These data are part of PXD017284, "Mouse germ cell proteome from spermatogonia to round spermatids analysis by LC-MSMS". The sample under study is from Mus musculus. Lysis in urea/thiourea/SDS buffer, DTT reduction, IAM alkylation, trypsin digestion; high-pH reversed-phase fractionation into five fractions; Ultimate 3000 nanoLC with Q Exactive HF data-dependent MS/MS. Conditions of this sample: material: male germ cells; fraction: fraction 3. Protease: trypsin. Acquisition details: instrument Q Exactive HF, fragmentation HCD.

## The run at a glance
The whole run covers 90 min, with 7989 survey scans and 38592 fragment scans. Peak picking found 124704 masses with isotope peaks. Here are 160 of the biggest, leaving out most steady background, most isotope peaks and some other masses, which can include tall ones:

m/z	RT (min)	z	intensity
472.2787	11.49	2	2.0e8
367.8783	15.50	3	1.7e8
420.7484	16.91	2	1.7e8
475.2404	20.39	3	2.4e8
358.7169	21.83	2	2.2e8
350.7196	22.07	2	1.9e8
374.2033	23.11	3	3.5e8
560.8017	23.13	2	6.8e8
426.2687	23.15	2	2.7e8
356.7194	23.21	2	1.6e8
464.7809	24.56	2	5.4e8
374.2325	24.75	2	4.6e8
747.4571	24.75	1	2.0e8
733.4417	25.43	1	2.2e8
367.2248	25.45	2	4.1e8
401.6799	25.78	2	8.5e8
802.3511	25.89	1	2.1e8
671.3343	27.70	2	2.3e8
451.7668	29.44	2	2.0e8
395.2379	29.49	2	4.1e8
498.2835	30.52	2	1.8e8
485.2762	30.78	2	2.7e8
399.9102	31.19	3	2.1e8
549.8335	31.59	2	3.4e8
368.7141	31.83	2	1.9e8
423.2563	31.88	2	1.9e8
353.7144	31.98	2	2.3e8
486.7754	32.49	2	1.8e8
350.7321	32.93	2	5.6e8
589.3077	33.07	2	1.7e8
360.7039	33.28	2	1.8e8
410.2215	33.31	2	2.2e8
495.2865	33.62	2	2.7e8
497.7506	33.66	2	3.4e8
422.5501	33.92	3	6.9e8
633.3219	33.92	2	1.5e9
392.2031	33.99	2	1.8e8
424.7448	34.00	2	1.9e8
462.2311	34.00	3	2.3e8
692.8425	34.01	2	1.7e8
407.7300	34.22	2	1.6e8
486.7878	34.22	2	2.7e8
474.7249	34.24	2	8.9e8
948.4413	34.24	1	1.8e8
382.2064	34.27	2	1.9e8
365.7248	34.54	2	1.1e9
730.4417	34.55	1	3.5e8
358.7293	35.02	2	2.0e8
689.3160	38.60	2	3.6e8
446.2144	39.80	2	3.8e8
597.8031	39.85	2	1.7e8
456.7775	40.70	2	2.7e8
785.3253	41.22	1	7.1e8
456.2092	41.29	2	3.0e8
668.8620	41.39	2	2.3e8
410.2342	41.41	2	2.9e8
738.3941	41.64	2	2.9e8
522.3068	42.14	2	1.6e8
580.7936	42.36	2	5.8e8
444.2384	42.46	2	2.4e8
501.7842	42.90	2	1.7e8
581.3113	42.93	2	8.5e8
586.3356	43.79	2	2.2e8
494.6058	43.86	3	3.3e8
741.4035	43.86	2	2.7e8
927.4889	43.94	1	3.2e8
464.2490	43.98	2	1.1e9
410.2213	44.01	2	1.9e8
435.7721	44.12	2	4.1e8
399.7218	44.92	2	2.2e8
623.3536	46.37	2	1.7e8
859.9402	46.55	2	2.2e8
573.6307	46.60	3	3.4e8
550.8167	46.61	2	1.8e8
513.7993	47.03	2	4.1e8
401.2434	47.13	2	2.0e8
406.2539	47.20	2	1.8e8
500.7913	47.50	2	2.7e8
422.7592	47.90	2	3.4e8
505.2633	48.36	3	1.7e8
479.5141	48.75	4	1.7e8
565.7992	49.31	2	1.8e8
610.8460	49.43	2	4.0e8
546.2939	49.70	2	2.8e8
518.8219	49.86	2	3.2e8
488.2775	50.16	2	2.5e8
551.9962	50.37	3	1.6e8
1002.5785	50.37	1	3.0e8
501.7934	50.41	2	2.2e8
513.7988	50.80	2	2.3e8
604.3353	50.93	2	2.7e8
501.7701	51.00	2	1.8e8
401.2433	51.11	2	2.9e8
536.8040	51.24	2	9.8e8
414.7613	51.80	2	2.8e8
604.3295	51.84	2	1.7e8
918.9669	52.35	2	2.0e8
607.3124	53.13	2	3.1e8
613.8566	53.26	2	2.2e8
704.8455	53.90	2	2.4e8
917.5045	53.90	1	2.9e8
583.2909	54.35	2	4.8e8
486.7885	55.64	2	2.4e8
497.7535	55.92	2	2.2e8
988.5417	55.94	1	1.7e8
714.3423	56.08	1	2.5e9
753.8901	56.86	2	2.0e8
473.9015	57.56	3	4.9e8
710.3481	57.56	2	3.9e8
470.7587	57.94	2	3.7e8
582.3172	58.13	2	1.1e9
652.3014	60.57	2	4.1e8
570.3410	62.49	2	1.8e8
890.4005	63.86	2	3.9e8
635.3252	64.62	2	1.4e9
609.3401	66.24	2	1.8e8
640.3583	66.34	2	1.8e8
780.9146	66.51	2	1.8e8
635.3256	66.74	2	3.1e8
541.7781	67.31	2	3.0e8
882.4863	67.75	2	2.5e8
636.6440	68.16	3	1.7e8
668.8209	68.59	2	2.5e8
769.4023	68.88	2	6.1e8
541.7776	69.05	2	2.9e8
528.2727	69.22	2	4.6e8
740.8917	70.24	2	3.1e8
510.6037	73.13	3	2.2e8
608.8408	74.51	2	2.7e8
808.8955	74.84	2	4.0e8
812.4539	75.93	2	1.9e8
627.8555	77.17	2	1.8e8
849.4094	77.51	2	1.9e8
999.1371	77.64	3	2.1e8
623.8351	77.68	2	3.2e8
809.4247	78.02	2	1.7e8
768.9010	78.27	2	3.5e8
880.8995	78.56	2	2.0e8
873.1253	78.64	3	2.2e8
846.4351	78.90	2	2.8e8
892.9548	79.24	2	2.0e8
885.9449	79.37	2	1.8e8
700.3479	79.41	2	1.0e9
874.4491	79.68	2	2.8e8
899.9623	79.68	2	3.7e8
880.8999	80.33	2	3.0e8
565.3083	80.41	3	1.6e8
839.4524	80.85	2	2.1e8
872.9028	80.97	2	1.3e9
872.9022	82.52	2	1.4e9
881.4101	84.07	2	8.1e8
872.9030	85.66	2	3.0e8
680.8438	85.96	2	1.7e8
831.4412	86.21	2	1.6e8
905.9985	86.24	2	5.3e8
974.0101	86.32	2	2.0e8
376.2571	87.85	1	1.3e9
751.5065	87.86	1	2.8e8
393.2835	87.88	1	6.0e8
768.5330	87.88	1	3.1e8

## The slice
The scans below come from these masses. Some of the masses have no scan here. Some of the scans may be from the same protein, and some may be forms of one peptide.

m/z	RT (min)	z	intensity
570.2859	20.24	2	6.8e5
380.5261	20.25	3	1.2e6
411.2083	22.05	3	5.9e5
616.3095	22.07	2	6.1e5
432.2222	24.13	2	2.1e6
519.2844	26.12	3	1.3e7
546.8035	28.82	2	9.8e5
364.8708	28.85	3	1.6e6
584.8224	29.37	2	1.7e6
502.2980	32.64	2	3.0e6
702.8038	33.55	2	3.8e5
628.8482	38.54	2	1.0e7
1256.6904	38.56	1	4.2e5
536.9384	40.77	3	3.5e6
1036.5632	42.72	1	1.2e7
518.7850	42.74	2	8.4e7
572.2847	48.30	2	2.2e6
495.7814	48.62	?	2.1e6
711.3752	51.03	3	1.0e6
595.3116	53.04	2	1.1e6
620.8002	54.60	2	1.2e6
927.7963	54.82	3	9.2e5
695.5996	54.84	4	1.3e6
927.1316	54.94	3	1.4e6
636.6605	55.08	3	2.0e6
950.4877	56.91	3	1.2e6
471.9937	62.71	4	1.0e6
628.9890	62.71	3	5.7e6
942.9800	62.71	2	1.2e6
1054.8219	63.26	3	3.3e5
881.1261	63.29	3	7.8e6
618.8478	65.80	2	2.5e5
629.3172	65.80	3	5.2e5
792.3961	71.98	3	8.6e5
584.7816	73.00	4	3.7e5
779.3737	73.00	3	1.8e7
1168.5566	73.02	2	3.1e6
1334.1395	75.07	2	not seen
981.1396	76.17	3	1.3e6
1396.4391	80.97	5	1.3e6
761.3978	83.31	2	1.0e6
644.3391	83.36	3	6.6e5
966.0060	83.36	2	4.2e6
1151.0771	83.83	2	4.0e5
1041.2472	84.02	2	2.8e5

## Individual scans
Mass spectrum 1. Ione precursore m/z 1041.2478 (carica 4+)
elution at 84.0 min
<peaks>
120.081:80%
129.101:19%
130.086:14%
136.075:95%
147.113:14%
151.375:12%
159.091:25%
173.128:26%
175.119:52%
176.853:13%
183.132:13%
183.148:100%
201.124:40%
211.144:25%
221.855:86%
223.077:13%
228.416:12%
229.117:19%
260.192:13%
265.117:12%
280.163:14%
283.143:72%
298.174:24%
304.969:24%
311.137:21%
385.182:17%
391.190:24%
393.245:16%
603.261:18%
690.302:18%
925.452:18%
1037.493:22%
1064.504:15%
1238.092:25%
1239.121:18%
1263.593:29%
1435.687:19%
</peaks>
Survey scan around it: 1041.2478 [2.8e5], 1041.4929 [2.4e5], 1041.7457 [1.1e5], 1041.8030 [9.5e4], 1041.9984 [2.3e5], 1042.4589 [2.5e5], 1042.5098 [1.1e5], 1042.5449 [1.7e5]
Possible identities:
  YFPISLSDLASVDYDPFMHLESLKEPEPLHSPDSER picked at isotope +1 (prob. 0.60)
  something else (prob. 0.40)
What each peak is: 120.08 [imm F]; 136.08 [imm Y]; 173.13 [int. IS-CO]; 175.12 [y(1)]; 183.15 [int. PI-CO]; 201.12 [int. IS]; 211.14 [int. PI]; 229.12 [int. DL]; 280.16 [int. PIS-H2O]; 283.14 [a(2)]; 298.17 [int. PIS]; 311.14 [b(2)]; 391.19 [y(3)]; 690.30 [y(6)]; 925.45 [y(16)^2]; 1037.49 [y(9)]; 1238.09 [y(21)^2]; 1263.59 [y(11)]

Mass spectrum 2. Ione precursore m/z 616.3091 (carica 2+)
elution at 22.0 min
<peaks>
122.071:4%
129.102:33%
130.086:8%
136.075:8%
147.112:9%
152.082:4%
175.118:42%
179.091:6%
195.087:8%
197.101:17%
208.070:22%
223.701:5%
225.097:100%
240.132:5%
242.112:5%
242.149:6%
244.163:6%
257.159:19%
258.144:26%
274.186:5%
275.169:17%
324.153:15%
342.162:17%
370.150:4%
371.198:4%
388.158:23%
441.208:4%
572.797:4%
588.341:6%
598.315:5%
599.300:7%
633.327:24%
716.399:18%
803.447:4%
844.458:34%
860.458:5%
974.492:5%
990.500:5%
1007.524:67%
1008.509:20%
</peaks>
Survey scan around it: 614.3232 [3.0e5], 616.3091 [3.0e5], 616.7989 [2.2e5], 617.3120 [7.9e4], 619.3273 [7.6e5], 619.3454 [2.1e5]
Possible identities:
  SHYQQSLNVR (prob. 0.99)
What each peak is: 136.08 [imm Y]; 175.12 [y(1)]; 197.10 [a(2)]; 225.10 [b(2)]; 257.16 [y(2)-NH3]; 274.19 [y(2)]; 370.15 [b(3)-H2O]; 371.20 [y(3)-NH3]; 388.16 [b(3)]; 572.80 [y(9)^2]; 588.34 [y(5)]; 716.40 [y(6)]; 844.46 [y(7)]; 990.50 [y(8)-NH3]; 1007.52 [y(8)]

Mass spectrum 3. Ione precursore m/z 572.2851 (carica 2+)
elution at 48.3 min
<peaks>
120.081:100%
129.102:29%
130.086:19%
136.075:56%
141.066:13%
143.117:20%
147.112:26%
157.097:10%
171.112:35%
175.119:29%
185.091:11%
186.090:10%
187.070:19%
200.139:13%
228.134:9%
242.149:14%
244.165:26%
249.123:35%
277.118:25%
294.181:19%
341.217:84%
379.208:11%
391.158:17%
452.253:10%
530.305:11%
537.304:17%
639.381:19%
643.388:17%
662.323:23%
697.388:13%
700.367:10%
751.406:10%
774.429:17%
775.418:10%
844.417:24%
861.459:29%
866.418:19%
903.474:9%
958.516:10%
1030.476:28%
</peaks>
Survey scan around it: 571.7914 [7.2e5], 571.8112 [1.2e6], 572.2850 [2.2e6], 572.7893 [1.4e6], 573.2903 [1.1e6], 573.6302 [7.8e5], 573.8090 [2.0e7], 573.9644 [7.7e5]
Possible identities:
  LGEGSYGSVFK (prob. 0.99)
What each peak is: 120.08 [imm F]; 129.10 [y(1)-H2O]; 130.09 [y(1)-NH3]; 136.08 [imm Y]; 143.12 [a(2)]; 147.11 [y(1)]; 171.11 [b(2)]; 294.18 [y(2)]; 537.30 [y(5)]; 700.37 [y(6)]; 844.42 [y(8)]; 1030.48 [y(10)]

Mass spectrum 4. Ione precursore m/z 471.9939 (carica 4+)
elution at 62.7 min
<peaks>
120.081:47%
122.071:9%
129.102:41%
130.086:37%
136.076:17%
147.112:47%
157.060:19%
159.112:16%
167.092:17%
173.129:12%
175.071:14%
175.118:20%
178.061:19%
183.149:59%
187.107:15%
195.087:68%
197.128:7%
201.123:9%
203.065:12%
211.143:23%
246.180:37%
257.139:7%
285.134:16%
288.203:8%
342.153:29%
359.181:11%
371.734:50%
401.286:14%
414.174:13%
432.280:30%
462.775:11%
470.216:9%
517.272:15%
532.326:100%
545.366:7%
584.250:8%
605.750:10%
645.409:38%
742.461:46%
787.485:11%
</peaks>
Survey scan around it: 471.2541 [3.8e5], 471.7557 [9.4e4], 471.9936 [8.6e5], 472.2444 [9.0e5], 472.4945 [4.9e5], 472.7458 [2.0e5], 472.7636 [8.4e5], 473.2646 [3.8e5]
Possible identities:
  GHFQNTEFHELISVVK (prob. 0.99)
What each peak is: 120.08 [imm F]; 129.10 [y(1)-H2O]; 130.09 [y(1)-NH3]; 147.11 [y(1)]; 167.09 [a(2)]; 173.13 [y(3)^2]; 195.09 [b(2)]; 246.18 [y(2)]; 342.15 [b(3)]; 414.17 [int. EFH]; 432.28 [y(4)]; 462.78 [y(8)^2]; 470.22 [b(4)]; 545.37 [y(5)]; 584.25 [b(5)]; 605.75 [b(10)-NH3^2]; 787.49 [y(7)]
Likely interfering peptide: SDPIMLLR [z=2] - 175.12 [y(1)]; 203.07 [b(2)]; 288.20 [y(2)]; 401.29 [y(3)]; 532.33 [y(4)]; 645.41 [y(5)]; 742.46 [y(6)]

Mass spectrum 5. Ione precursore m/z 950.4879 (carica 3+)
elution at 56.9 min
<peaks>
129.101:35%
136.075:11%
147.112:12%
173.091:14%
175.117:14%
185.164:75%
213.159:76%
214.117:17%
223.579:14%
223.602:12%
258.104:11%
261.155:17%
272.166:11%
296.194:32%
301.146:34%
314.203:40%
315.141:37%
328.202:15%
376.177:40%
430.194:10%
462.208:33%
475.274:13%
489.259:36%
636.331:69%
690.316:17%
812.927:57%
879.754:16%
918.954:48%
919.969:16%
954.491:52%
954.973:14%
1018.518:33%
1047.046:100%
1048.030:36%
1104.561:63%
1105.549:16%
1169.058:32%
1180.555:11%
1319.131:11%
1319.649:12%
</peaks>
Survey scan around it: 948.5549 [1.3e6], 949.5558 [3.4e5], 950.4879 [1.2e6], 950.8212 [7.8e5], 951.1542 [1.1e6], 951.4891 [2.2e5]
Possible identities:
  IVTAQEN[Deamidated]GKAPDVQTVAGEVMGPQRPR (prob. 0.90)
What each peak is: 173.09 [int. TA]; 175.12 [y(1)]; 185.16 [a(2)]; 213.16 [b(2)]; 258.10 [int. QE]; 272.17 [y(2)]; 296.19 [b(3)-H2O]; 301.15 [int. TAQ]; 314.20 [b(3)]; 812.93 [y(15)^2]; 918.95 [y(17)^2]; 954.49 [y(18)^2]; 1018.52 [y(19)^2]; 1047.05 [y(20)^2]; 1104.56 [y(21)^2]; 1169.06 [y(22)^2]; 1319.13 [y(25)^2]

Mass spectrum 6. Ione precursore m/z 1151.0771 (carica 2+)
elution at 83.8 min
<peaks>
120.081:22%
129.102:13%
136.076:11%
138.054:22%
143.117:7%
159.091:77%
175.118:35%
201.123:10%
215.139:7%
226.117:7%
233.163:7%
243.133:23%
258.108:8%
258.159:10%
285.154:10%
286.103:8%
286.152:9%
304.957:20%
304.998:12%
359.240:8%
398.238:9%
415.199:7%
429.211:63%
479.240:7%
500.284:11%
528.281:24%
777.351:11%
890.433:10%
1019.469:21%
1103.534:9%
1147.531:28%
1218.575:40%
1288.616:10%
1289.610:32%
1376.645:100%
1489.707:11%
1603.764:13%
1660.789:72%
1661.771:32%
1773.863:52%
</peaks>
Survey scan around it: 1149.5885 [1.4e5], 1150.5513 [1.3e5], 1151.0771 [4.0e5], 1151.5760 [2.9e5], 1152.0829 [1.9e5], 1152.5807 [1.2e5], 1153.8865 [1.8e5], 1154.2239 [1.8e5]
Possible identities:
  LEWVLGNISAAQELC[Carbamidomethyl]EEALR (prob. 0.99)
What each peak is: 159.09 [imm W]; 175.12 [y(1)]; 201.12 [int. IS]; 215.14 [a(2)]; 243.13 [b(2)]; 258.11 [int. QE]; 258.16 [int. WV-CO]; 285.15 [int. LGN]; 286.15 [int. WV]; 359.24 [y(3)]; 398.24 [int. LGNI]; 415.20 [int. EWV]; 429.21 [b(3)]; 500.28 [a(4)]; 528.28 [b(4)]; 777.35 [y(6)]; 890.43 [y(7)]; 1019.47 [y(8)]; 1147.53 [y(9)]; 1218.58 [y(10)]; 1289.61 [y(11)]; 1376.65 [y(12)]; 1489.71 [y(13)]; 1603.76 [y(14)]; 1660.79 [y(15)]; 1773.86 [y(16)]

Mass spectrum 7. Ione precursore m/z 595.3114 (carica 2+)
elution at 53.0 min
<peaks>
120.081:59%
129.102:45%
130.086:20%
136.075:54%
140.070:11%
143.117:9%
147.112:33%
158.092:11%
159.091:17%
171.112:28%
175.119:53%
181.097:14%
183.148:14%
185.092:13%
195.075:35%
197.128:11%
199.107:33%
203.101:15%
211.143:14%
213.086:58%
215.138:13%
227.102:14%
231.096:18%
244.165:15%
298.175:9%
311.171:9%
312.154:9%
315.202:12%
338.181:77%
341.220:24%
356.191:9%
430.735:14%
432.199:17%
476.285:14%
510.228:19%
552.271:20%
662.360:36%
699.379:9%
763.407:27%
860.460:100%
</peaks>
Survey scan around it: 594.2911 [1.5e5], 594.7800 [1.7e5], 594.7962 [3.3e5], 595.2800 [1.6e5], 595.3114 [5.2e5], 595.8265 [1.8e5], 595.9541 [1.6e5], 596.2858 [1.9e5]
Possible identities:
  ETVPTWSTIR (prob. 0.99)
What each peak is: 158.09 [y(1)-NH3]; 159.09 [imm W]; 175.12 [y(1)]; 203.10 [a(2)]; 213.09 [b(2)-H2O]; 231.10 [b(2)]; 298.18 [int. TVP]; 312.15 [b(3)-H2O]; 430.74 [y(7)^2]; 476.29 [y(4)]; 662.36 [y(5)]; 763.41 [y(6)]; 860.46 [y(7)]

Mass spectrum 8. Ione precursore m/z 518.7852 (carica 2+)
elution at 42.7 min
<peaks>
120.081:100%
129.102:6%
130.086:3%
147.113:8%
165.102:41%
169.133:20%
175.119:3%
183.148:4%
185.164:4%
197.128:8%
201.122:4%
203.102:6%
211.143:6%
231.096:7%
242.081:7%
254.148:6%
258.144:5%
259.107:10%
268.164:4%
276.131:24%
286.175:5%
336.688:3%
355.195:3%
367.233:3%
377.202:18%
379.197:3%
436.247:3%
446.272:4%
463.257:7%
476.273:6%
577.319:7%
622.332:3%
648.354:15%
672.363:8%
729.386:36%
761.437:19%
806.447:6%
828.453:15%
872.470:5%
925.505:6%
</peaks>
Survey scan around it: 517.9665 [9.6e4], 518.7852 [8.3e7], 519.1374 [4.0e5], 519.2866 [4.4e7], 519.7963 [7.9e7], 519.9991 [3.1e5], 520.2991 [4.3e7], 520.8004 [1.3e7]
Possible identities:
  FQIATVTEK (prob. 0.99)
What each peak is: 120.08 [imm F]; 129.10 [y(1)-H2O]; 130.09 [y(1)-NH3]; 147.11 [y(1)]; 201.12 [int. TV]; 203.10 [int. TE-CO]; 231.10 [int. TE]; 258.14 [y(2)-H2O]; 259.11 [b(2)-NH3]; 268.16 [int. IAT-H2O]; 276.13 [b(2)]; 286.18 [int. IAT]; 377.20 [y(3)]; 436.25 [y(8)-H2O^2]; 476.27 [y(4)]; 577.32 [y(5)]; 648.35 [y(6)]; 761.44 [y(7)]; 872.47 [y(8)-NH3]

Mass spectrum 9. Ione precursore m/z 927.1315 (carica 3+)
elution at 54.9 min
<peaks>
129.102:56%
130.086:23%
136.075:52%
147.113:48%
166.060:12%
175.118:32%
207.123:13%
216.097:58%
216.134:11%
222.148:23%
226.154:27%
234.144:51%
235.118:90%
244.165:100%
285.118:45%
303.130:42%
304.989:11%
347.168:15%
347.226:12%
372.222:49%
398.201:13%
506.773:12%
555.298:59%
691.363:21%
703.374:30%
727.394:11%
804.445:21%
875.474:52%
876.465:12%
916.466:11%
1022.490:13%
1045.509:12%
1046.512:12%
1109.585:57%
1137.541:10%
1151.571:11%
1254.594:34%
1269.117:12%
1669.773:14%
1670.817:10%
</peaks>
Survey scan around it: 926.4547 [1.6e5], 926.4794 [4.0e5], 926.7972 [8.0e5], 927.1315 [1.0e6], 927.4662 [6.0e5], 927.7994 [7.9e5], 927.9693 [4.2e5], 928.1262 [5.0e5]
Possible identities:
  SQSLPHSATVTLSGTSDPHALADSALSK picked at isotope +1 (prob. 0.90)
What each peak is: 129.10 [y(1)-H2O]; 130.09 [y(1)-NH3]; 147.11 [y(1)]; 207.12 [int. PH-CO]; 216.10 [b(2)]; 216.13 [y(2)-H2O]; 234.14 [y(2)]; 235.12 [int. PH]; 285.12 [b(3)-H2O]; 303.13 [b(3)]; 347.23 [y(3)]; 398.20 [b(4)-H2O]; 506.77 [y(10)^2]; 555.30 [y(11)^2]; 691.36 [y(7)]; 804.45 [y(8)]; 875.47 [y(9)]; 1109.59 [y(11)]; 1137.54 [b(23)^2]; 1669.77 [b(17)]

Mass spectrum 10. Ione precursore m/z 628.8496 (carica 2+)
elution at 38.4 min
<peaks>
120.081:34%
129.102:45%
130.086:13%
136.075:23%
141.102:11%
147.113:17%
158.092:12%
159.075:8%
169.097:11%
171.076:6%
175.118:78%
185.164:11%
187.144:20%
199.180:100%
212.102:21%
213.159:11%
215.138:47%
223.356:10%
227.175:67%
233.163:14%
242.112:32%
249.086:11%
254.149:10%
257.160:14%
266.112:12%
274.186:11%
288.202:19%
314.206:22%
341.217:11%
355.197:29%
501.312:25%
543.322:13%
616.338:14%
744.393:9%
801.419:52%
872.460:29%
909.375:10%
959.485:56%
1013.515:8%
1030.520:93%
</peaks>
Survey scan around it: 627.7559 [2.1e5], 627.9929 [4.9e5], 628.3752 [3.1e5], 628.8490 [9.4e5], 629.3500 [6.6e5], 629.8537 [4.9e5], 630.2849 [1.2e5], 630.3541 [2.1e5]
Possible identities:
  LLASAGQDNIVR (prob. 0.99)
What each peak is: 158.09 [y(1)-NH3]; 159.08 [int. AS]; 175.12 [y(1)]; 185.16 [int. IV-CO]; 199.18 [a(2)]; 213.16 [int. IV]; 227.18 [b(2)]; 257.16 [y(2)-NH3]; 274.19 [y(2)]; 501.31 [y(4)]; 616.34 [y(5)]; 744.39 [y(6)]; 801.42 [y(7)]; 872.46 [y(8)]; 959.49 [y(9)]; 1030.52 [y(10)]

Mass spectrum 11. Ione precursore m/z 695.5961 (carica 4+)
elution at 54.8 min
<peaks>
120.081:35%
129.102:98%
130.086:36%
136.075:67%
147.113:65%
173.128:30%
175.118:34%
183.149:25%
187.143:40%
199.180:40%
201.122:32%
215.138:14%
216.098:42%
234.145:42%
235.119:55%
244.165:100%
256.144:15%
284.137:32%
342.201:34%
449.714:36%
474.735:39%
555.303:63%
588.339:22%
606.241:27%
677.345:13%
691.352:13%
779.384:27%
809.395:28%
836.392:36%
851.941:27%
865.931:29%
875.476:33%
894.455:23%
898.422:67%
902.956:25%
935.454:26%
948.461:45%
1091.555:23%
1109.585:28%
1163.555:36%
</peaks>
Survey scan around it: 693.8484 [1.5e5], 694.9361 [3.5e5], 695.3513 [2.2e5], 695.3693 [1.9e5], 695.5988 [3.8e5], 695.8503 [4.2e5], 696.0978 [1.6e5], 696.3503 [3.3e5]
Possible identities:
  SQSLPHSATVTLSGTSDPHALADSALSK picked at isotope +1 (prob. 0.55)
  something else (prob. 0.45)
What each peak is: 129.10 [y(1)-H2O]; 130.09 [y(1)-NH3]; 147.11 [y(1)]; 201.12 [y(4)-NH3^2]; 216.10 [b(2)]; 234.15 [y(2)]; 555.30 [y(11)^2]; 691.35 [y(7)]; 875.48 [y(9)]; 1091.56 [b(11)-H2O]; 1109.59 [y(11)]

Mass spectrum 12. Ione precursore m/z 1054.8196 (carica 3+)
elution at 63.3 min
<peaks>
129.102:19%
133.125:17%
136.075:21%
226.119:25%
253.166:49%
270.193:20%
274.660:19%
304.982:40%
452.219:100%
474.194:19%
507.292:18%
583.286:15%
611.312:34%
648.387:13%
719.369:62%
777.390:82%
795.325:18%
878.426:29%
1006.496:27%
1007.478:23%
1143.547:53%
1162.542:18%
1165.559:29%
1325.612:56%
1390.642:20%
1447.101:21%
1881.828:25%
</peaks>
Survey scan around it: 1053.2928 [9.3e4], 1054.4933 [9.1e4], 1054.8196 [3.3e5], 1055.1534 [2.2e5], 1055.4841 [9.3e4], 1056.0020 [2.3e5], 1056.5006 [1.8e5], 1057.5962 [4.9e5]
Possible identities:
  LRPEDSFMSVYPMQAEHHQTPLDYNR picked at isotope +1 (prob. 0.90)
What each peak is: 136.08 [imm Y]; 253.17 [b(2)-NH3]; 270.19 [b(2)]; 452.22 [y(3)]; 611.31 [b(5)]; 777.39 [y(6)]; 878.43 [y(7)]; 1006.50 [y(8)]; 1143.55 [y(9)]; 1162.54 [b(10)]; 1325.61 [b(11)]; 1881.83 [b(16)]

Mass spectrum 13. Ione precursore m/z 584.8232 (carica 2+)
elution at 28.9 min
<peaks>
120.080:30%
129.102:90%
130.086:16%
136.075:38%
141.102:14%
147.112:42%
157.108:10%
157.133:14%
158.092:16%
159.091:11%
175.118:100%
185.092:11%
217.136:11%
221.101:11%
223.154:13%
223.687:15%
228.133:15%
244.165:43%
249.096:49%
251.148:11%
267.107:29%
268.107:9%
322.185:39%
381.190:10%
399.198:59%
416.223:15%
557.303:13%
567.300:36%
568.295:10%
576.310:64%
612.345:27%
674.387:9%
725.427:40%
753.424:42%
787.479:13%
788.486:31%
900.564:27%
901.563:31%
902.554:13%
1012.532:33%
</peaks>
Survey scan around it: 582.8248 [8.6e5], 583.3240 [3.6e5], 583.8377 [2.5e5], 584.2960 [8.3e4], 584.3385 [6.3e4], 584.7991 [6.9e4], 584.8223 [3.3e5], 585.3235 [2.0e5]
Possible identities:
  RGETLPVPGSR (prob. 0.99)
What each peak is: 157.11 [y(1)-H2O]; 158.09 [y(1)-NH3]; 175.12 [y(1)]; 399.20 [y(4)-NH3]; 416.22 [y(4)]; 557.30 [b(5)]; 576.31 [precursor-NH3^2]; 612.35 [y(6)]; 725.43 [y(7)]; 753.42 [b(7)]; 1012.53 [y(10)]

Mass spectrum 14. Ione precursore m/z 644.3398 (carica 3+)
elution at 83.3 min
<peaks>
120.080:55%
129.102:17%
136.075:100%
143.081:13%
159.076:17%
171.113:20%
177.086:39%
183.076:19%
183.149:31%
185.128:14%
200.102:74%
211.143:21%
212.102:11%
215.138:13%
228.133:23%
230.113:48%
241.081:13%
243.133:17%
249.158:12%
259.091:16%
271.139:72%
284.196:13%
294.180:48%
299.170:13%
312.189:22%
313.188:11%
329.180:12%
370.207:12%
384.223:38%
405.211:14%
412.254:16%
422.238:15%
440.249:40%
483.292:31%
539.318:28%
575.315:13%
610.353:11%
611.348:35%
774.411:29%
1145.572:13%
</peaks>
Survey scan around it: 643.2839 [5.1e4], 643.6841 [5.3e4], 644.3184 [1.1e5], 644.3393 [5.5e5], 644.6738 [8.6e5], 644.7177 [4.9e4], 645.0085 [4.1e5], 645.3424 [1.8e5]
Possible identities:
  AQALVQYLEEPLTQVAAS (prob. 0.90)
What each peak is: 136.08 [imm Y]; 143.08 [int. AA]; 159.08 [y(2)-H2O]; 171.11 [int. VA]; 177.09 [y(2)]; 183.08 [b(2)-NH3]; 183.15 [int. PL-CO]; 185.13 [int. AL]; 200.10 [b(2)]; 211.14 [int. PL]; 215.14 [int. LT]; 228.13 [int. VQ]; 230.11 [y(3)-H2O]; 241.08 [int. EE-H2O]; 243.13 [int. LE]; 259.09 [int. EE]; 271.14 [b(3)]; 284.20 [int. ALV]; 294.18 [int. PLT-H2O]; 299.17 [int. QVA]; 312.19 [int. PLT]; 313.19 [int. QAL]; 329.18 [y(4)-H2O]; 370.21 [int. QVAA]; 384.22 [b(4)]; 405.21 [int. QYL]; 412.25 [int. QALV]; 440.25 [int. PLTQ]; 483.29 [b(5)]; 539.32 [int. PLTQV]; 610.35 [int. PLTQVA]; 611.35 [b(6)]; 774.41 [b(7)]; 1145.57 [b(10)]

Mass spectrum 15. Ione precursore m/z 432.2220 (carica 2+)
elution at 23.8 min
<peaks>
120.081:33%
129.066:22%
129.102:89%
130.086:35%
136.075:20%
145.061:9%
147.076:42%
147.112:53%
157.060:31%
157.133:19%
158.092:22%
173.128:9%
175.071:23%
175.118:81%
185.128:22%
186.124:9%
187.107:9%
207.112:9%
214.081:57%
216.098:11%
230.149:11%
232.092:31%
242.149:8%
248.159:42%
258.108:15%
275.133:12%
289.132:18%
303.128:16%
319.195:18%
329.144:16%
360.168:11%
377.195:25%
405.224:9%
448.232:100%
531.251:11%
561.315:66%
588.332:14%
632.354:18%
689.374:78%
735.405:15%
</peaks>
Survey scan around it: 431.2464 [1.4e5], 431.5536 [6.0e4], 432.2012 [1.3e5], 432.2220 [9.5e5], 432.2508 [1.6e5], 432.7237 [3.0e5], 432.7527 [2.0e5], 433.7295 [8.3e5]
Possible identities:
  SSGAIAAMR (prob. 0.99)
What each peak is: 129.07 [int. GA]; 145.06 [int. SG]; 147.08 [a(2)]; 157.06 [b(2)-H2O]; 157.13 [int. AI-CO]; 158.09 [y(1)-NH3]; 175.07 [b(2)]; 175.12 [y(1)]; 185.13 [int. AI]; 214.08 [b(3)-H2O]; 216.10 [int. SGA]; 232.09 [b(3)]; 242.15 [int. GAI]; 275.13 [a(4)]; 289.13 [y(2)-NH3]; 303.13 [b(4)]; 360.17 [y(3)-NH3]; 377.20 [y(3)]; 448.23 [y(4)]; 561.32 [y(5)]; 632.35 [y(6)]; 689.37 [y(7)]

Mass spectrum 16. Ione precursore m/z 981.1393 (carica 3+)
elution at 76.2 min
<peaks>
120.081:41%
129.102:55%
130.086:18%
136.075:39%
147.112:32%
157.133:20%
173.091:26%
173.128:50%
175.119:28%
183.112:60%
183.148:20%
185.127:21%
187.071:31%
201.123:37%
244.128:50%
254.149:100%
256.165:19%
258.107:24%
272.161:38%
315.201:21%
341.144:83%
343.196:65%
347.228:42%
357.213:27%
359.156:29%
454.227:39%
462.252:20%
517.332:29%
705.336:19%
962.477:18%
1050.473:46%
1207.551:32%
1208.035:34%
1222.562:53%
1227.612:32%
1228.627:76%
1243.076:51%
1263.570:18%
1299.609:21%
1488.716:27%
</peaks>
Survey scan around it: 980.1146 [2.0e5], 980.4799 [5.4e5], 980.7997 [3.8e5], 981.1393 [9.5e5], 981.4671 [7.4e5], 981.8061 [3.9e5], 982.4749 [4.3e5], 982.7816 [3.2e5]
Possible identities:
  VTAAIASNIWAAYDRN[Deamidated]GNQAFNEDSLK picked at isotope +1 (prob. 0.80)
  VTAAIASNIWAAYDRNGN[Deamidated]QAFNEDSLK picked at isotope +1 (prob. 0.05)
  something else (prob. 0.15)
What each peak is for the first candidate: 120.08 [imm F]; 129.10 [y(1)-H2O]; 130.09 [y(1)-NH3]; 136.08 [imm Y]; 147.11 [y(1)]; 157.13 [int. AI-CO]; 173.09 [int. TA]; 173.13 [a(2)]; 183.11 [b(2)-H2O]; 185.13 [int. AI]; 201.12 [b(2)]; 244.13 [int. TAA]; 254.15 [b(3)-H2O]; 256.17 [int. AAI]; 272.16 [b(3)]; 315.20 [a(4)]; 343.20 [b(4)]; 347.23 [y(3)]; 357.21 [int. TAAI]; 462.25 [y(4)]; 705.34 [y(6)]; 1050.47 [y(18)^2]; 1207.55 [y(21)^2]; 1222.56 [y(11)]; 1243.08 [y(22)^2]; 1299.61 [y(23)^2]

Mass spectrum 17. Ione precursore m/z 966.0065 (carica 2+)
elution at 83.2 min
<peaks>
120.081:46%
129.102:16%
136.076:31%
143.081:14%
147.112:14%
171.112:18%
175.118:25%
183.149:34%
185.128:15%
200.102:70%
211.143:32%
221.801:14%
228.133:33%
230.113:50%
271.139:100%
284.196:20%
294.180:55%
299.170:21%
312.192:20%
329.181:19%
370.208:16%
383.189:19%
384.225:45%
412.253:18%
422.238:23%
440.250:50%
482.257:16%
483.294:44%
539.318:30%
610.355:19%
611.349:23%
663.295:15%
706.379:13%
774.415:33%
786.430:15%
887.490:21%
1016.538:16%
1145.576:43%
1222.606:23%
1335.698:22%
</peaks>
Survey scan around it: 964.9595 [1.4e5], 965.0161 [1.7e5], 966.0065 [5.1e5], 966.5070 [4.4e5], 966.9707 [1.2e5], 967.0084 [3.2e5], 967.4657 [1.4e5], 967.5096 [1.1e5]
Same neutral mass as scan 14, at another charge and at about the same time. The peaks in common include scan 14's b(2), b(3), b(4), b(5), b(6), b(7) and b(10).
Possible identities:
  AQALVQYLEEPLTQVAAS (prob. 0.99)
What each peak is: 136.08 [imm Y]; 143.08 [int. AA]; 171.11 [int. VA]; 183.15 [int. PL-CO]; 185.13 [int. AL]; 200.10 [b(2)]; 211.14 [int. PL]; 228.13 [int. VQ]; 230.11 [y(3)-H2O]; 271.14 [b(3)]; 284.20 [int. ALV]; 294.18 [int. PLT-H2O]; 299.17 [int. QVA]; 312.19 [int. PLT]; 329.18 [y(4)-H2O]; 370.21 [int. QVAA]; 384.23 [b(4)]; 412.25 [int. QALV]; 440.25 [int. PLTQ]; 483.29 [b(5)]; 539.32 [int. PLTQV]; 610.36 [int. PLTQVA]; 611.35 [b(6)]; 774.42 [b(7)]; 786.43 [y(8)]; 887.49 [b(8)]; 1016.54 [b(9)]; 1145.58 [b(10)]

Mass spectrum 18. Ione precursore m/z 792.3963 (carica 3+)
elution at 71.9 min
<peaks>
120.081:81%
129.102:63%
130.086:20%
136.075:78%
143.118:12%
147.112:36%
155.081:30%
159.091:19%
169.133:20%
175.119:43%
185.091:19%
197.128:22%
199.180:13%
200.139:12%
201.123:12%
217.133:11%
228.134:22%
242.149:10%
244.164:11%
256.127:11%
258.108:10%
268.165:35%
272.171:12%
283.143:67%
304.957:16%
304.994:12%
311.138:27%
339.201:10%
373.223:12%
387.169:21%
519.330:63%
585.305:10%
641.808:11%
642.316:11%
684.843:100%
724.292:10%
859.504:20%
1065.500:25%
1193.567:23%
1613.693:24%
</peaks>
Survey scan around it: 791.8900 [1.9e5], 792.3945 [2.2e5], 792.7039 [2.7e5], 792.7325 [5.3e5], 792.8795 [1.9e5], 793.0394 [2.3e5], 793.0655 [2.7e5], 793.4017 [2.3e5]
Possible identities:
  VPSAMVGLGQEIQEQSSDPFKK (prob. 0.90)
What each peak is: 120.08 [imm F]; 129.10 [y(1)-H2O]; 130.09 [y(1)-NH3]; 147.11 [y(1)]; 169.13 [a(2)]; 197.13 [b(2)]; 228.13 [int. GLG]; 256.13 [int. PSA]; 373.22 [int. PFK]; 387.17 [int. PSAM]; 519.33 [y(4)]; 585.31 [b(6)]; 642.32 [b(7)]; 1065.50 [y(9)]; 1193.57 [y(10)]

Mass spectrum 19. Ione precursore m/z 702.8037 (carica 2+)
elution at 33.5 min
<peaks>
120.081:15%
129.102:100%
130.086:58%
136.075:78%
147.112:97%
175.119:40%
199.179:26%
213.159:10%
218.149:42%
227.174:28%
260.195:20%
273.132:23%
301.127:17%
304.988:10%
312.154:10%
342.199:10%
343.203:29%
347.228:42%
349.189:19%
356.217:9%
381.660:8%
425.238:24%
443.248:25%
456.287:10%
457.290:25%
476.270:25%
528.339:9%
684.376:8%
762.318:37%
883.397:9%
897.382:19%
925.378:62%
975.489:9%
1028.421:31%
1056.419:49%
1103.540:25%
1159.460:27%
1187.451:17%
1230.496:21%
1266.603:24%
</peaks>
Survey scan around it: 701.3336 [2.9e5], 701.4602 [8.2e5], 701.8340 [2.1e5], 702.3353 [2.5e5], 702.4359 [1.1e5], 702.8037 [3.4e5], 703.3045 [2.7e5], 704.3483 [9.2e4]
Possible identities:
  RDNSTMGYMMAK (prob. 0.90)
What each peak is: 129.10 [y(1)-H2O]; 130.09 [y(1)-NH3]; 136.08 [imm Y]; 147.11 [y(1)]; 218.15 [y(2)]; 349.19 [y(3)]; 381.66 [b(7)^2]; 762.32 [b(7)]; 897.38 [a(8)]; 925.38 [b(8)]; 1028.42 [a(9)]; 1056.42 [b(9)]; 1159.46 [a(10)]; 1187.45 [b(10)]; 1230.50 [y(11)-H2O]

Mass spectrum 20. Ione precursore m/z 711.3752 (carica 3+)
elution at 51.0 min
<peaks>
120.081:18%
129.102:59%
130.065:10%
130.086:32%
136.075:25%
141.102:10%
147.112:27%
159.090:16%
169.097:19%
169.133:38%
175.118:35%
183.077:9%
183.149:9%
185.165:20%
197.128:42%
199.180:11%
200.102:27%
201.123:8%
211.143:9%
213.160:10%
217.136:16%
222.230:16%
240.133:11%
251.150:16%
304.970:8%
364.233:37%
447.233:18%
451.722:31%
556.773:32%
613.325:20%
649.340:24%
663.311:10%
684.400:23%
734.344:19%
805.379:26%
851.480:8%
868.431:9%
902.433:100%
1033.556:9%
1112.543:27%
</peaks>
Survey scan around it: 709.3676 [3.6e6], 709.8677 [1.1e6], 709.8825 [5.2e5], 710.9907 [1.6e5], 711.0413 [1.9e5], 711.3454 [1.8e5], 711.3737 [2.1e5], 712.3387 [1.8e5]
Possible identities:
  LLHLDKPSEPVPAASEGGWK picked at isotope +1 (prob. 0.90)
What each peak is: 129.10 [y(1)-H2O]; 130.09 [y(1)-NH3]; 147.11 [y(1)]; 159.09 [imm W]; 199.18 [a(2)]; 240.13 [int. PAA]; 364.23 [b(3)]; 447.23 [y(4)]; 451.72 [y(9)^2]; 663.31 [y(6)]; 734.34 [y(7)]; 805.38 [y(8)]; 902.43 [y(9)]; 1033.56 [b(9)]

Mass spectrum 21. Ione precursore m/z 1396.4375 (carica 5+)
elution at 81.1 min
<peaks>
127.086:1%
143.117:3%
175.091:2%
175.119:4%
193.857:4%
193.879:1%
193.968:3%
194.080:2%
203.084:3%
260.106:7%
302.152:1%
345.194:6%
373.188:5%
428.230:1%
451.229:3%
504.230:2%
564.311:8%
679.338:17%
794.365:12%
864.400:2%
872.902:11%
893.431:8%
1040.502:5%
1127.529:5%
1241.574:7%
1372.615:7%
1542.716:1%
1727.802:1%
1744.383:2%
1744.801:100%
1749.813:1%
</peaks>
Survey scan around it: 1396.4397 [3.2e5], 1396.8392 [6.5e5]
Possible identities: not identified

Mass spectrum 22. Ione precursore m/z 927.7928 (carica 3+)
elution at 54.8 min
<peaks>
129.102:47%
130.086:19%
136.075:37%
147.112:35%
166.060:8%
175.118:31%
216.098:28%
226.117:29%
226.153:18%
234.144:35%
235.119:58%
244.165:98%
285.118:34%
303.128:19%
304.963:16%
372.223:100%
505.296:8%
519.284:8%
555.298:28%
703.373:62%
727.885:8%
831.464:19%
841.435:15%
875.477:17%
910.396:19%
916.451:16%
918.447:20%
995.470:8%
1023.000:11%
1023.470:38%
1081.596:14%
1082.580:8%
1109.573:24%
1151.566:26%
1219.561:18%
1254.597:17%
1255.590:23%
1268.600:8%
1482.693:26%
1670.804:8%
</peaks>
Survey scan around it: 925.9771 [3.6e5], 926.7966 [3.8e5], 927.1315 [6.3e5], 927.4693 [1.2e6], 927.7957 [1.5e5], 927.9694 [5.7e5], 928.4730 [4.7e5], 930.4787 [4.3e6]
Possible identities:
  SQSLPHSATVTLSGTSDPHALADSALSK picked at isotope +3 (prob. 0.90)
What each peak is: 129.10 [y(1)-H2O]; 130.09 [y(1)-NH3]; 147.11 [y(1)]; 216.10 [b(2)]; 234.14 [y(2)]; 285.12 [b(3)-H2O]; 303.13 [b(3)]; 505.30 [y(5)]; 555.30 [y(11)^2]; 875.48 [y(9)]

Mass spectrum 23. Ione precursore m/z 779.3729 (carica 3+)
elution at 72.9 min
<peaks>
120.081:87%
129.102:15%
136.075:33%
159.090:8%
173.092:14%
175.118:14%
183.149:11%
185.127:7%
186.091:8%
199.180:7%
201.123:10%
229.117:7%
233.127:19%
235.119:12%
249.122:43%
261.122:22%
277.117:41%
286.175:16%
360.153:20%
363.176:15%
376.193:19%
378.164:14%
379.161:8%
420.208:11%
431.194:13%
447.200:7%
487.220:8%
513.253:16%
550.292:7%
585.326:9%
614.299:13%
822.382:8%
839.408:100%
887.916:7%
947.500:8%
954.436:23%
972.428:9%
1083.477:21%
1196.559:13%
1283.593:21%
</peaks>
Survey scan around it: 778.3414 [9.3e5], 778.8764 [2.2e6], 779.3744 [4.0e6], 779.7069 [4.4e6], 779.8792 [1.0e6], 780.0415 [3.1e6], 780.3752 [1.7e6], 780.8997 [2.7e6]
Possible identities:
  FETALLSSGFSLEDPQTHSNR (prob. 0.99)
What each peak is: 120.08 [imm F]; 173.09 [int. TA]; 175.12 [y(1)]; 185.13 [int. AL]; 201.12 [int. LS]; 249.12 [a(2)]; 277.12 [b(2)]; 286.18 [int. TAL]; 360.15 [b(3)-H2O]; 376.19 [y(3)]; 378.16 [b(3)]; 379.16 [int. SSGF]; 420.21 [y(7)^2]; 431.19 [b(4)-H2O]; 513.25 [y(4)]; 614.30 [y(5)]; 822.38 [y(7)-NH3]; 839.41 [y(7)]; 887.92 [y(16)^2]; 954.44 [y(8)]; 1083.48 [y(9)]; 1196.56 [y(10)]; 1283.59 [y(11)]

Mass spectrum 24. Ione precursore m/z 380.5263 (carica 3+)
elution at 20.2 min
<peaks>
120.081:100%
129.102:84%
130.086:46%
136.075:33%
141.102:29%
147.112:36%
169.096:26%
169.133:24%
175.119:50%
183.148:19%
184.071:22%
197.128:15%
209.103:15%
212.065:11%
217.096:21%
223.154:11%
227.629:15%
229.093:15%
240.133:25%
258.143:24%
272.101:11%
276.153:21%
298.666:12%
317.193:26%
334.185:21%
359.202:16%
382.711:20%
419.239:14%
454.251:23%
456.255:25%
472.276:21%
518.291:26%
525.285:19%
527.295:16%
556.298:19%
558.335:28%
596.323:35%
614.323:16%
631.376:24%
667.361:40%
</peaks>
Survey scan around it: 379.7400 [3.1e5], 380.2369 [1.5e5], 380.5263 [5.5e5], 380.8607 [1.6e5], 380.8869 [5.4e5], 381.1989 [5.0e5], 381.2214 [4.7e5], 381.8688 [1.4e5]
Possible identities:
  NNFPAAAHAAR (prob. 0.99)
What each peak is: 120.08 [imm F]; 175.12 [y(1)]; 212.07 [b(2)-NH3]; 227.63 [y(4)^2]; 229.09 [b(2)]; 240.13 [int. PAA]; 298.67 [y(6)^2]; 317.19 [y(3)]; 334.19 [y(7)^2]; 382.71 [y(8)^2]; 454.25 [y(4)]; 525.29 [y(5)]; 596.32 [y(6)]; 667.36 [y(7)]

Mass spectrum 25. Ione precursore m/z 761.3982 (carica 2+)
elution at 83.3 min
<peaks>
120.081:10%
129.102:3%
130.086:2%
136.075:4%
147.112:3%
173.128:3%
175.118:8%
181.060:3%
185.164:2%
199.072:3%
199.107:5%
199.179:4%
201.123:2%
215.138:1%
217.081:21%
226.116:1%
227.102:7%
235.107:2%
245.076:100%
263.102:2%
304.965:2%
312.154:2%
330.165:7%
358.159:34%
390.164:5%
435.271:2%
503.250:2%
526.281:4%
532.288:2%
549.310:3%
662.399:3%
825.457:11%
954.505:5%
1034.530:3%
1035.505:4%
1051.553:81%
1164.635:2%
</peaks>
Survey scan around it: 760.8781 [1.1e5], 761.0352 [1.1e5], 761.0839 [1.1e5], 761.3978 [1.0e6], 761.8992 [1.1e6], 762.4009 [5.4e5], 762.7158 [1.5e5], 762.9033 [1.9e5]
Possible identities:
  DELIPEYLNFIR (prob. 0.99)
What each peak is: 120.08 [imm F]; 136.08 [imm Y]; 175.12 [y(1)]; 199.11 [int. PE-CO]; 217.08 [a(2)]; 227.10 [int. PE]; 245.08 [b(2)]; 330.17 [a(3)]; 358.16 [b(3)]; 390.16 [int. PEY]; 435.27 [y(3)]; 503.25 [int. IPEY]; 526.28 [y(8)^2]; 532.29 [y(4)-NH3]; 549.31 [y(4)]; 662.40 [y(5)]; 825.46 [y(6)]; 954.51 [y(7)]; 1034.53 [y(8)-NH3]; 1051.55 [y(8)]; 1164.64 [y(9)]

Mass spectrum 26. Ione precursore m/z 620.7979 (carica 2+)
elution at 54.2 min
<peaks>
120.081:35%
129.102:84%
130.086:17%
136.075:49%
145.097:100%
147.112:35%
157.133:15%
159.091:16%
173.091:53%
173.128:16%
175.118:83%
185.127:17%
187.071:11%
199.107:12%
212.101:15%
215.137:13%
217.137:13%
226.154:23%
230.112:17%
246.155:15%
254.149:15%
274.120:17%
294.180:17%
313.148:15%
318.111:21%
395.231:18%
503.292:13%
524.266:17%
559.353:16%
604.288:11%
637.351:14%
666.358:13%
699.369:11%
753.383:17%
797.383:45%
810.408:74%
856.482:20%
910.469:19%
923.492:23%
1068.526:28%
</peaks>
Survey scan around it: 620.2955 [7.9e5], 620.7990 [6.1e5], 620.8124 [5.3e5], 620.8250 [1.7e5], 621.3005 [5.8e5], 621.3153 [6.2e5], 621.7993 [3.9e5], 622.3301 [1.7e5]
Possible identities:
  ADMLGSYGSLAR (prob. 0.99)
What each peak is: 136.08 [imm Y]; 175.12 [y(1)]; 187.07 [b(2)]; 246.16 [y(2)]; 318.11 [b(3)]; 503.29 [y(5)]; 666.36 [y(6)]; 753.38 [y(7)]; 810.41 [y(8)]; 923.49 [y(9)]

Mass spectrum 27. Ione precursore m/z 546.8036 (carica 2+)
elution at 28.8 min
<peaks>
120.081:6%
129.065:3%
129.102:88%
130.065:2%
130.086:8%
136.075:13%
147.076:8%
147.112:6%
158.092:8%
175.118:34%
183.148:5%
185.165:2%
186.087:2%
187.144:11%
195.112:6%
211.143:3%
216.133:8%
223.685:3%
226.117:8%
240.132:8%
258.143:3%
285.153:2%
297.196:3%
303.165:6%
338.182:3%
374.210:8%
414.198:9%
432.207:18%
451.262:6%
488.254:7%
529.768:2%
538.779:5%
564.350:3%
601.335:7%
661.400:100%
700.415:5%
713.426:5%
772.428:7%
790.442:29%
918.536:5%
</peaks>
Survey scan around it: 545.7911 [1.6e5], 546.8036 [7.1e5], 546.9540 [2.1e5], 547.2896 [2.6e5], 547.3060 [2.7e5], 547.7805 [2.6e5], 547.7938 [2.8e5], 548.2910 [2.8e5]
Possible identities:
  SSKEPLYIR (prob. 0.99)
What each peak is: 136.08 [imm Y]; 147.08 [a(2)]; 158.09 [y(1)-NH3]; 175.12 [y(1)]; 183.15 [int. PL-CO]; 211.14 [int. PL]; 216.13 [int. SK]; 240.13 [int. KE-H2O]; 258.14 [int. KE]; 285.15 [b(3)-H2O]; 303.17 [b(3)]; 414.20 [b(4)-H2O]; 432.21 [b(4)]; 451.26 [y(3)]; 564.35 [y(4)]; 661.40 [y(5)]; 772.43 [y(6)-H2O]; 790.44 [y(6)]; 918.54 [y(7)]

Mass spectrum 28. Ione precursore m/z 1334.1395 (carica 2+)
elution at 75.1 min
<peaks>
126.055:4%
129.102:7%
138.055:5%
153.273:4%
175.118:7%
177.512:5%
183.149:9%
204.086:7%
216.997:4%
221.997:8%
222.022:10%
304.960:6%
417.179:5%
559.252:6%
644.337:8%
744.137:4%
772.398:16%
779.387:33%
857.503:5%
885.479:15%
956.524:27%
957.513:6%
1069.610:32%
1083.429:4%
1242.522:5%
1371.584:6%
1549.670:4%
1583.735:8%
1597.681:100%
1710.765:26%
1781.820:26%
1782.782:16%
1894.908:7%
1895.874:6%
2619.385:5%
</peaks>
Possible identities:
  KVVEGMQLALPEESSSSDSMWLSR picked at isotope +1 (prob. 0.90)
What each peak is: 175.12 [y(1)]; 417.18 [int. VEGM]; 644.34 [b(6)]; 772.40 [b(7)]; 779.39 [y(6)]; 885.48 [b(8)]; 956.52 [b(9)]; 1069.61 [b(10)]; 1242.52 [y(11)]; 1371.58 [y(12)]; 1597.68 [y(14)]; 1710.77 [y(15)]; 1781.82 [y(16)]; 1894.91 [y(17)]

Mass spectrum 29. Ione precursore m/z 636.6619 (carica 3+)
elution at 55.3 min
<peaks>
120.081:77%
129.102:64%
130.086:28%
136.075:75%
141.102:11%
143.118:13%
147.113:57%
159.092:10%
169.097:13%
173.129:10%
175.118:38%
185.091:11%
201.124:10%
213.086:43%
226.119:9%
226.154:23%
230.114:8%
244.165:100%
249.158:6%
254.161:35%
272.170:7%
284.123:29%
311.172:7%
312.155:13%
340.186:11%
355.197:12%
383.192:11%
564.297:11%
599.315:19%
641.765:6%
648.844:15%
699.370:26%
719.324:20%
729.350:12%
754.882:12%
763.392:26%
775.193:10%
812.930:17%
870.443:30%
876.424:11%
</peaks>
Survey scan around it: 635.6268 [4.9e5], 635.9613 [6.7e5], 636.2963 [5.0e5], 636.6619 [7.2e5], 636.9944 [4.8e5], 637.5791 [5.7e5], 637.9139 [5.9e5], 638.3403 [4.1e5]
Compared with scan 5, this peptide measures about 941.48 Da lighter. The peaks in common include that scan's y(1), y(2) and y(15)^2.
Possible identities:
  APDVQTVAGEVMGPQRPR (prob. 0.90)
What each peak is: 141.10 [a(2)]; 169.10 [b(2)]; 175.12 [y(1)]; 254.16 [y(2)-H2O]; 272.17 [y(2)]; 284.12 [b(3)]; 312.16 [int. PDV]; 355.20 [a(4)]; 383.19 [b(4)]; 599.32 [y(11)^2]; 648.84 [y(12)^2]; 699.37 [y(13)^2]; 754.88 [y(14)-NH3^2]; 763.39 [y(14)^2]; 812.93 [y(15)^2]; 870.44 [y(16)^2]

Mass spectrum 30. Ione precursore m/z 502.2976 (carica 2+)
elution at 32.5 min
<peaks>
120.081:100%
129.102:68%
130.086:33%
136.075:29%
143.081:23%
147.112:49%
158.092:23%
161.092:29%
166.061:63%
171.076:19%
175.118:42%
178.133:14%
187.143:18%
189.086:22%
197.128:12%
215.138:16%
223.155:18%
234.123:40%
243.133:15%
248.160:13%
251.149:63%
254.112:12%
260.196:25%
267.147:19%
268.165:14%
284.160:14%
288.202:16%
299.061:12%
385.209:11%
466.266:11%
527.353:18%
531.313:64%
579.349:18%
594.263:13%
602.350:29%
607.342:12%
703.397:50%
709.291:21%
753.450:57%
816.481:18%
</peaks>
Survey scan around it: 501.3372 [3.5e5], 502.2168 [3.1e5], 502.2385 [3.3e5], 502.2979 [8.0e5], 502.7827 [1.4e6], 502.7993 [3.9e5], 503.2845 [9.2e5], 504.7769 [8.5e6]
Possible identities:
  IHPEGPLLK (prob. 0.99)
What each peak is: 129.10 [y(1)-H2O]; 130.09 [y(1)-NH3]; 147.11 [y(1)]; 223.16 [a(2)]; 251.15 [b(2)]; 260.20 [y(2)]; 268.17 [int. GPL]; 527.35 [y(5)]; 607.34 [int. PEGPLL]; 753.45 [y(7)]
Likely interfering peptide: STLTAPSSLK [z=2] - 189.09 [b(2)]; 531.31 [y(5)]; 602.35 [y(6)]; 703.40 [y(7)]; 816.48 [y(8)]

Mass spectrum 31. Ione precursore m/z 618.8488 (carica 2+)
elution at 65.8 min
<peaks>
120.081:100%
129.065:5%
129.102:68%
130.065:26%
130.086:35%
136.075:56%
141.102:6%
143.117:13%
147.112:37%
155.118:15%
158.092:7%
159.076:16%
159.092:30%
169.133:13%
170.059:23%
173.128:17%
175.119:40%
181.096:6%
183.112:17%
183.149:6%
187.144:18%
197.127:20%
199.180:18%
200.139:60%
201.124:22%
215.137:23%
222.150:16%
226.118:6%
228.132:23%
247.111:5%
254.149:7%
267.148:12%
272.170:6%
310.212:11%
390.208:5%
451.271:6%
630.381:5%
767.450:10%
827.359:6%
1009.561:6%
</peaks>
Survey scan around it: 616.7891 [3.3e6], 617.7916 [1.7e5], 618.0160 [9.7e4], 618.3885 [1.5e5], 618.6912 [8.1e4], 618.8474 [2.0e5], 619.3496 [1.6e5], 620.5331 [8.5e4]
Possible identities:
  NILEHLEQLK (prob. 0.90)
What each peak is: 129.10 [y(1)-H2O]; 130.09 [y(1)-NH3]; 147.11 [y(1)]; 200.14 [a(2)]; 228.13 [b(2)]; 630.38 [y(5)]; 767.45 [y(6)]; 1009.56 [y(8)]

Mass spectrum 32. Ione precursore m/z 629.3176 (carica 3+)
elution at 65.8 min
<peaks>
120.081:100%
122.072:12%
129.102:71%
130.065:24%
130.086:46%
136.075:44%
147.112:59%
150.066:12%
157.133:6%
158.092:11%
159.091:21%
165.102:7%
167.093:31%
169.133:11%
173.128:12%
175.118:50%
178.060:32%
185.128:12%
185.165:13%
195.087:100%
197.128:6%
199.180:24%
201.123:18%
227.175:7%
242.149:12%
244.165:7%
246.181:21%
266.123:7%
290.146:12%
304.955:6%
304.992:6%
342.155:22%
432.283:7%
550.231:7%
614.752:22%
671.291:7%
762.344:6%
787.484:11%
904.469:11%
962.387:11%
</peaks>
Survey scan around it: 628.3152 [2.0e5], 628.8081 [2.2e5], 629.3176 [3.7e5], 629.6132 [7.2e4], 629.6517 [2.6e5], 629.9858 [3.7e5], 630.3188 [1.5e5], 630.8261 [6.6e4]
Relative to scan 4, this peptide measures about 0.98 Da heavier. The peaks in common include scan 4's b(2), b(3), y(1), y(2), y(3)^2, y(4) and y(7).
Possible identities:
  GHFQN[Deamidated]TEFHELISVVK (prob. 0.95)
What each peak is: 120.08 [imm F]; 129.10 [y(1)-H2O]; 130.09 [y(1)-NH3]; 147.11 [y(1)]; 167.09 [a(2)]; 173.13 [y(3)^2]; 195.09 [b(2)]; 199.18 [int. LI-CO]; 201.12 [int. IS]; 227.18 [int. LI]; 246.18 [y(2)]; 342.16 [b(3)]; 432.28 [y(4)]; 550.23 [b(9)^2]; 614.75 [b(10)^2]; 671.29 [b(11)^2]; 762.34 [b(13)-H2O^2]; 787.48 [y(7)]; 962.39 [b(8)]

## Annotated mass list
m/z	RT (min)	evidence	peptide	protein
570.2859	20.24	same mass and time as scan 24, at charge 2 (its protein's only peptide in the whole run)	NNFPAAAHAAR	Cep97 (rests on one peptide)
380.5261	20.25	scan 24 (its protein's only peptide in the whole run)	NNFPAAAHAAR	Cep97 (rests on one peptide)
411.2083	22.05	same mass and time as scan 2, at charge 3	SHYQQSLNVR	Qser1
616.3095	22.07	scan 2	SHYQQSLNVR	Qser1
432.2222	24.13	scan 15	SSGAIAAMR	Rbbp9
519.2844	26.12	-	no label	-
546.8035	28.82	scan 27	SSKEPLYIR	Telo2
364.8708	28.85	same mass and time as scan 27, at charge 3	SSKEPLYIR	Telo2
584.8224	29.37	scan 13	RGETLPVPGSR	Pex6
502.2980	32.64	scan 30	IHPEGPLLK	Telo2
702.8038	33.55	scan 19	RDNSTMGYMMAK	Hsp90ab1
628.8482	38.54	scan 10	LLASAGQDNIVR	Wdr44
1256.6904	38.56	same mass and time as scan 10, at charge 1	LLASAGQDNIVR	Wdr44
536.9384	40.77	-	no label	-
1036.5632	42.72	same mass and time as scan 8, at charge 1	FQIATVTEK	Psmb4
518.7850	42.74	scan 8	FQIATVTEK	Psmb4
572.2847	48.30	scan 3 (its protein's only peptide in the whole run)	LGEGSYGSVFK	Stk3 (rests on one peptide)
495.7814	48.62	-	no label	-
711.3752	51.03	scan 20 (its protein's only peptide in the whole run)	LLHLDKPSEPVPAASEGGWK picked at isotope +1	Dusp16 (rests on one peptide)
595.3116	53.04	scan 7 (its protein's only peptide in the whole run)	ETVPTWSTIR	Ralgapa1 (rests on one peptide)
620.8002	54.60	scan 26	ADMLGSYGSLAR	Psmb4
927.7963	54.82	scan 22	SQSLPHSATVTLSGTSDPHALADSALSK picked at isotope +3	Tbc1d22a
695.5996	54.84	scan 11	SQSLPHSATVTLSGTSDPHALADSALSK picked at isotope +1 (uncertain)	Tbc1d22a, if the peptide is right
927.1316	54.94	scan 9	SQSLPHSATVTLSGTSDPHALADSALSK picked at isotope +1	Tbc1d22a
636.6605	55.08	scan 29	APDVQTVAGEVMGPQRPR	Wdr44
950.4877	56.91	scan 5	IVTAQEN[Deamidated]GKAPDVQTVAGEVMGPQRPR	Wdr44
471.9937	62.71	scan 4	GHFQNTEFHELISVVK	Rbbp9
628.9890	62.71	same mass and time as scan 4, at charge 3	GHFQNTEFHELISVVK	Rbbp9
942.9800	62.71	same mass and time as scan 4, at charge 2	GHFQNTEFHELISVVK	Rbbp9
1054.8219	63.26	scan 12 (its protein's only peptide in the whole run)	LRPEDSFMSVYPMQAEHHQTPLDYNR picked at isotope +1	Stag2 (rests on one peptide)
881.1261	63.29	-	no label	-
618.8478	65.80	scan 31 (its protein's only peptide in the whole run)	NILEHLEQLK	Clcn3 (rests on one peptide)
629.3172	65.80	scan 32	GHFQN[Deamidated]TEFHELISVVK	Rbbp9
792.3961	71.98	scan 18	VPSAMVGLGQEIQEQSSDPFKK	Qser1
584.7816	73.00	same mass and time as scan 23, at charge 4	FETALLSSGFSLEDPQTHSNR	Hsp90ab1
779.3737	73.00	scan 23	FETALLSSGFSLEDPQTHSNR	Hsp90ab1
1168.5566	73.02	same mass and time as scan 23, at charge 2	FETALLSSGFSLEDPQTHSNR	Hsp90ab1
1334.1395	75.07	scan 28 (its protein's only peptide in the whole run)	KVVEGMQLALPEESSSSDSMWLSR picked at isotope +1	Stag2 (rests on one peptide)
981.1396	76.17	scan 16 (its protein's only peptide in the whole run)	VTAAIASNIWAAYDRN[Deamidated]GNQAFNEDSLK picked at isotope +1 (uncertain)	Lamtor2 (rests on one peptide)
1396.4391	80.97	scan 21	no label	-
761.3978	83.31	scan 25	DELIPEYLNFIR	Hsp90ab1
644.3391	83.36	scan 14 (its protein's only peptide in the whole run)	AQALVQYLEEPLTQVAAS	Lamtor2 (rests on one peptide)
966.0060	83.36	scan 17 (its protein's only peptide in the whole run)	AQALVQYLEEPLTQVAAS	Lamtor2 (rests on one peptide)
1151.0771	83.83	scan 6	LEWVLGNISAAQELC[Carbamidomethyl]EEALR	Prpf6
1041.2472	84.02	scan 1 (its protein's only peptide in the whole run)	YFPISLSDLASVDYDPFMHLESLKEPEPLHSPDSER picked at isotope +1 (uncertain)	Ralgapa1, if the peptide is right (rests on one peptide)

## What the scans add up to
- Scans 2 and 18: 2 peptides of Glutamine and serine-rich protein 1 (Qser1, A0A338P6K9). These scans cover residues 942-951 and 1012-1033 of its 1788 residues.
- Scans 4, 15 and 32: 2 peptides of Serine hydrolase RBBP9 (Rbbp9, O88851). These scans cover residues 75-83 and 164-179 of its 186 residues.
- Scans 5, 10 and 29: 3 peptides of WD repeat-containing protein 44 (Wdr44, Q6NVE8). These scans cover residues 317-343 and 527-538 of its 915 residues.
- Scans 8 and 26: 2 peptides of Proteasome subunit beta type-4 (Psmb4, P99026). These scans cover residues 69-80 and 232-240 of its 264 residues.
- Scans 12 and 28: 2 peptides of Cohesin subunit SA-2 (Stag2, O35638). These scans cover residues 1083-1106 and 1132-1157 of its 1231 residues.
- Scans 14, 16 and 17: 2 peptides of Ragulator complex protein LAMTOR2 (Lamtor2, Q9JHS3). These scans cover residues 44-70 and 108-125 of its 125 residues.
- Scans 19, 23 and 25: 3 peptides of Heat shock protein HSP 90-beta (Hsp90ab1, P11499). These scans cover residues 367-378, 612-623 and 659-679 of its 724 residues.
- Scans 27 and 30: 2 peptides of Telomere length regulation protein TEL2 homolog (Telo2, Q9DC40). These scans cover residues 417-425 and 509-517 of its 840 residues.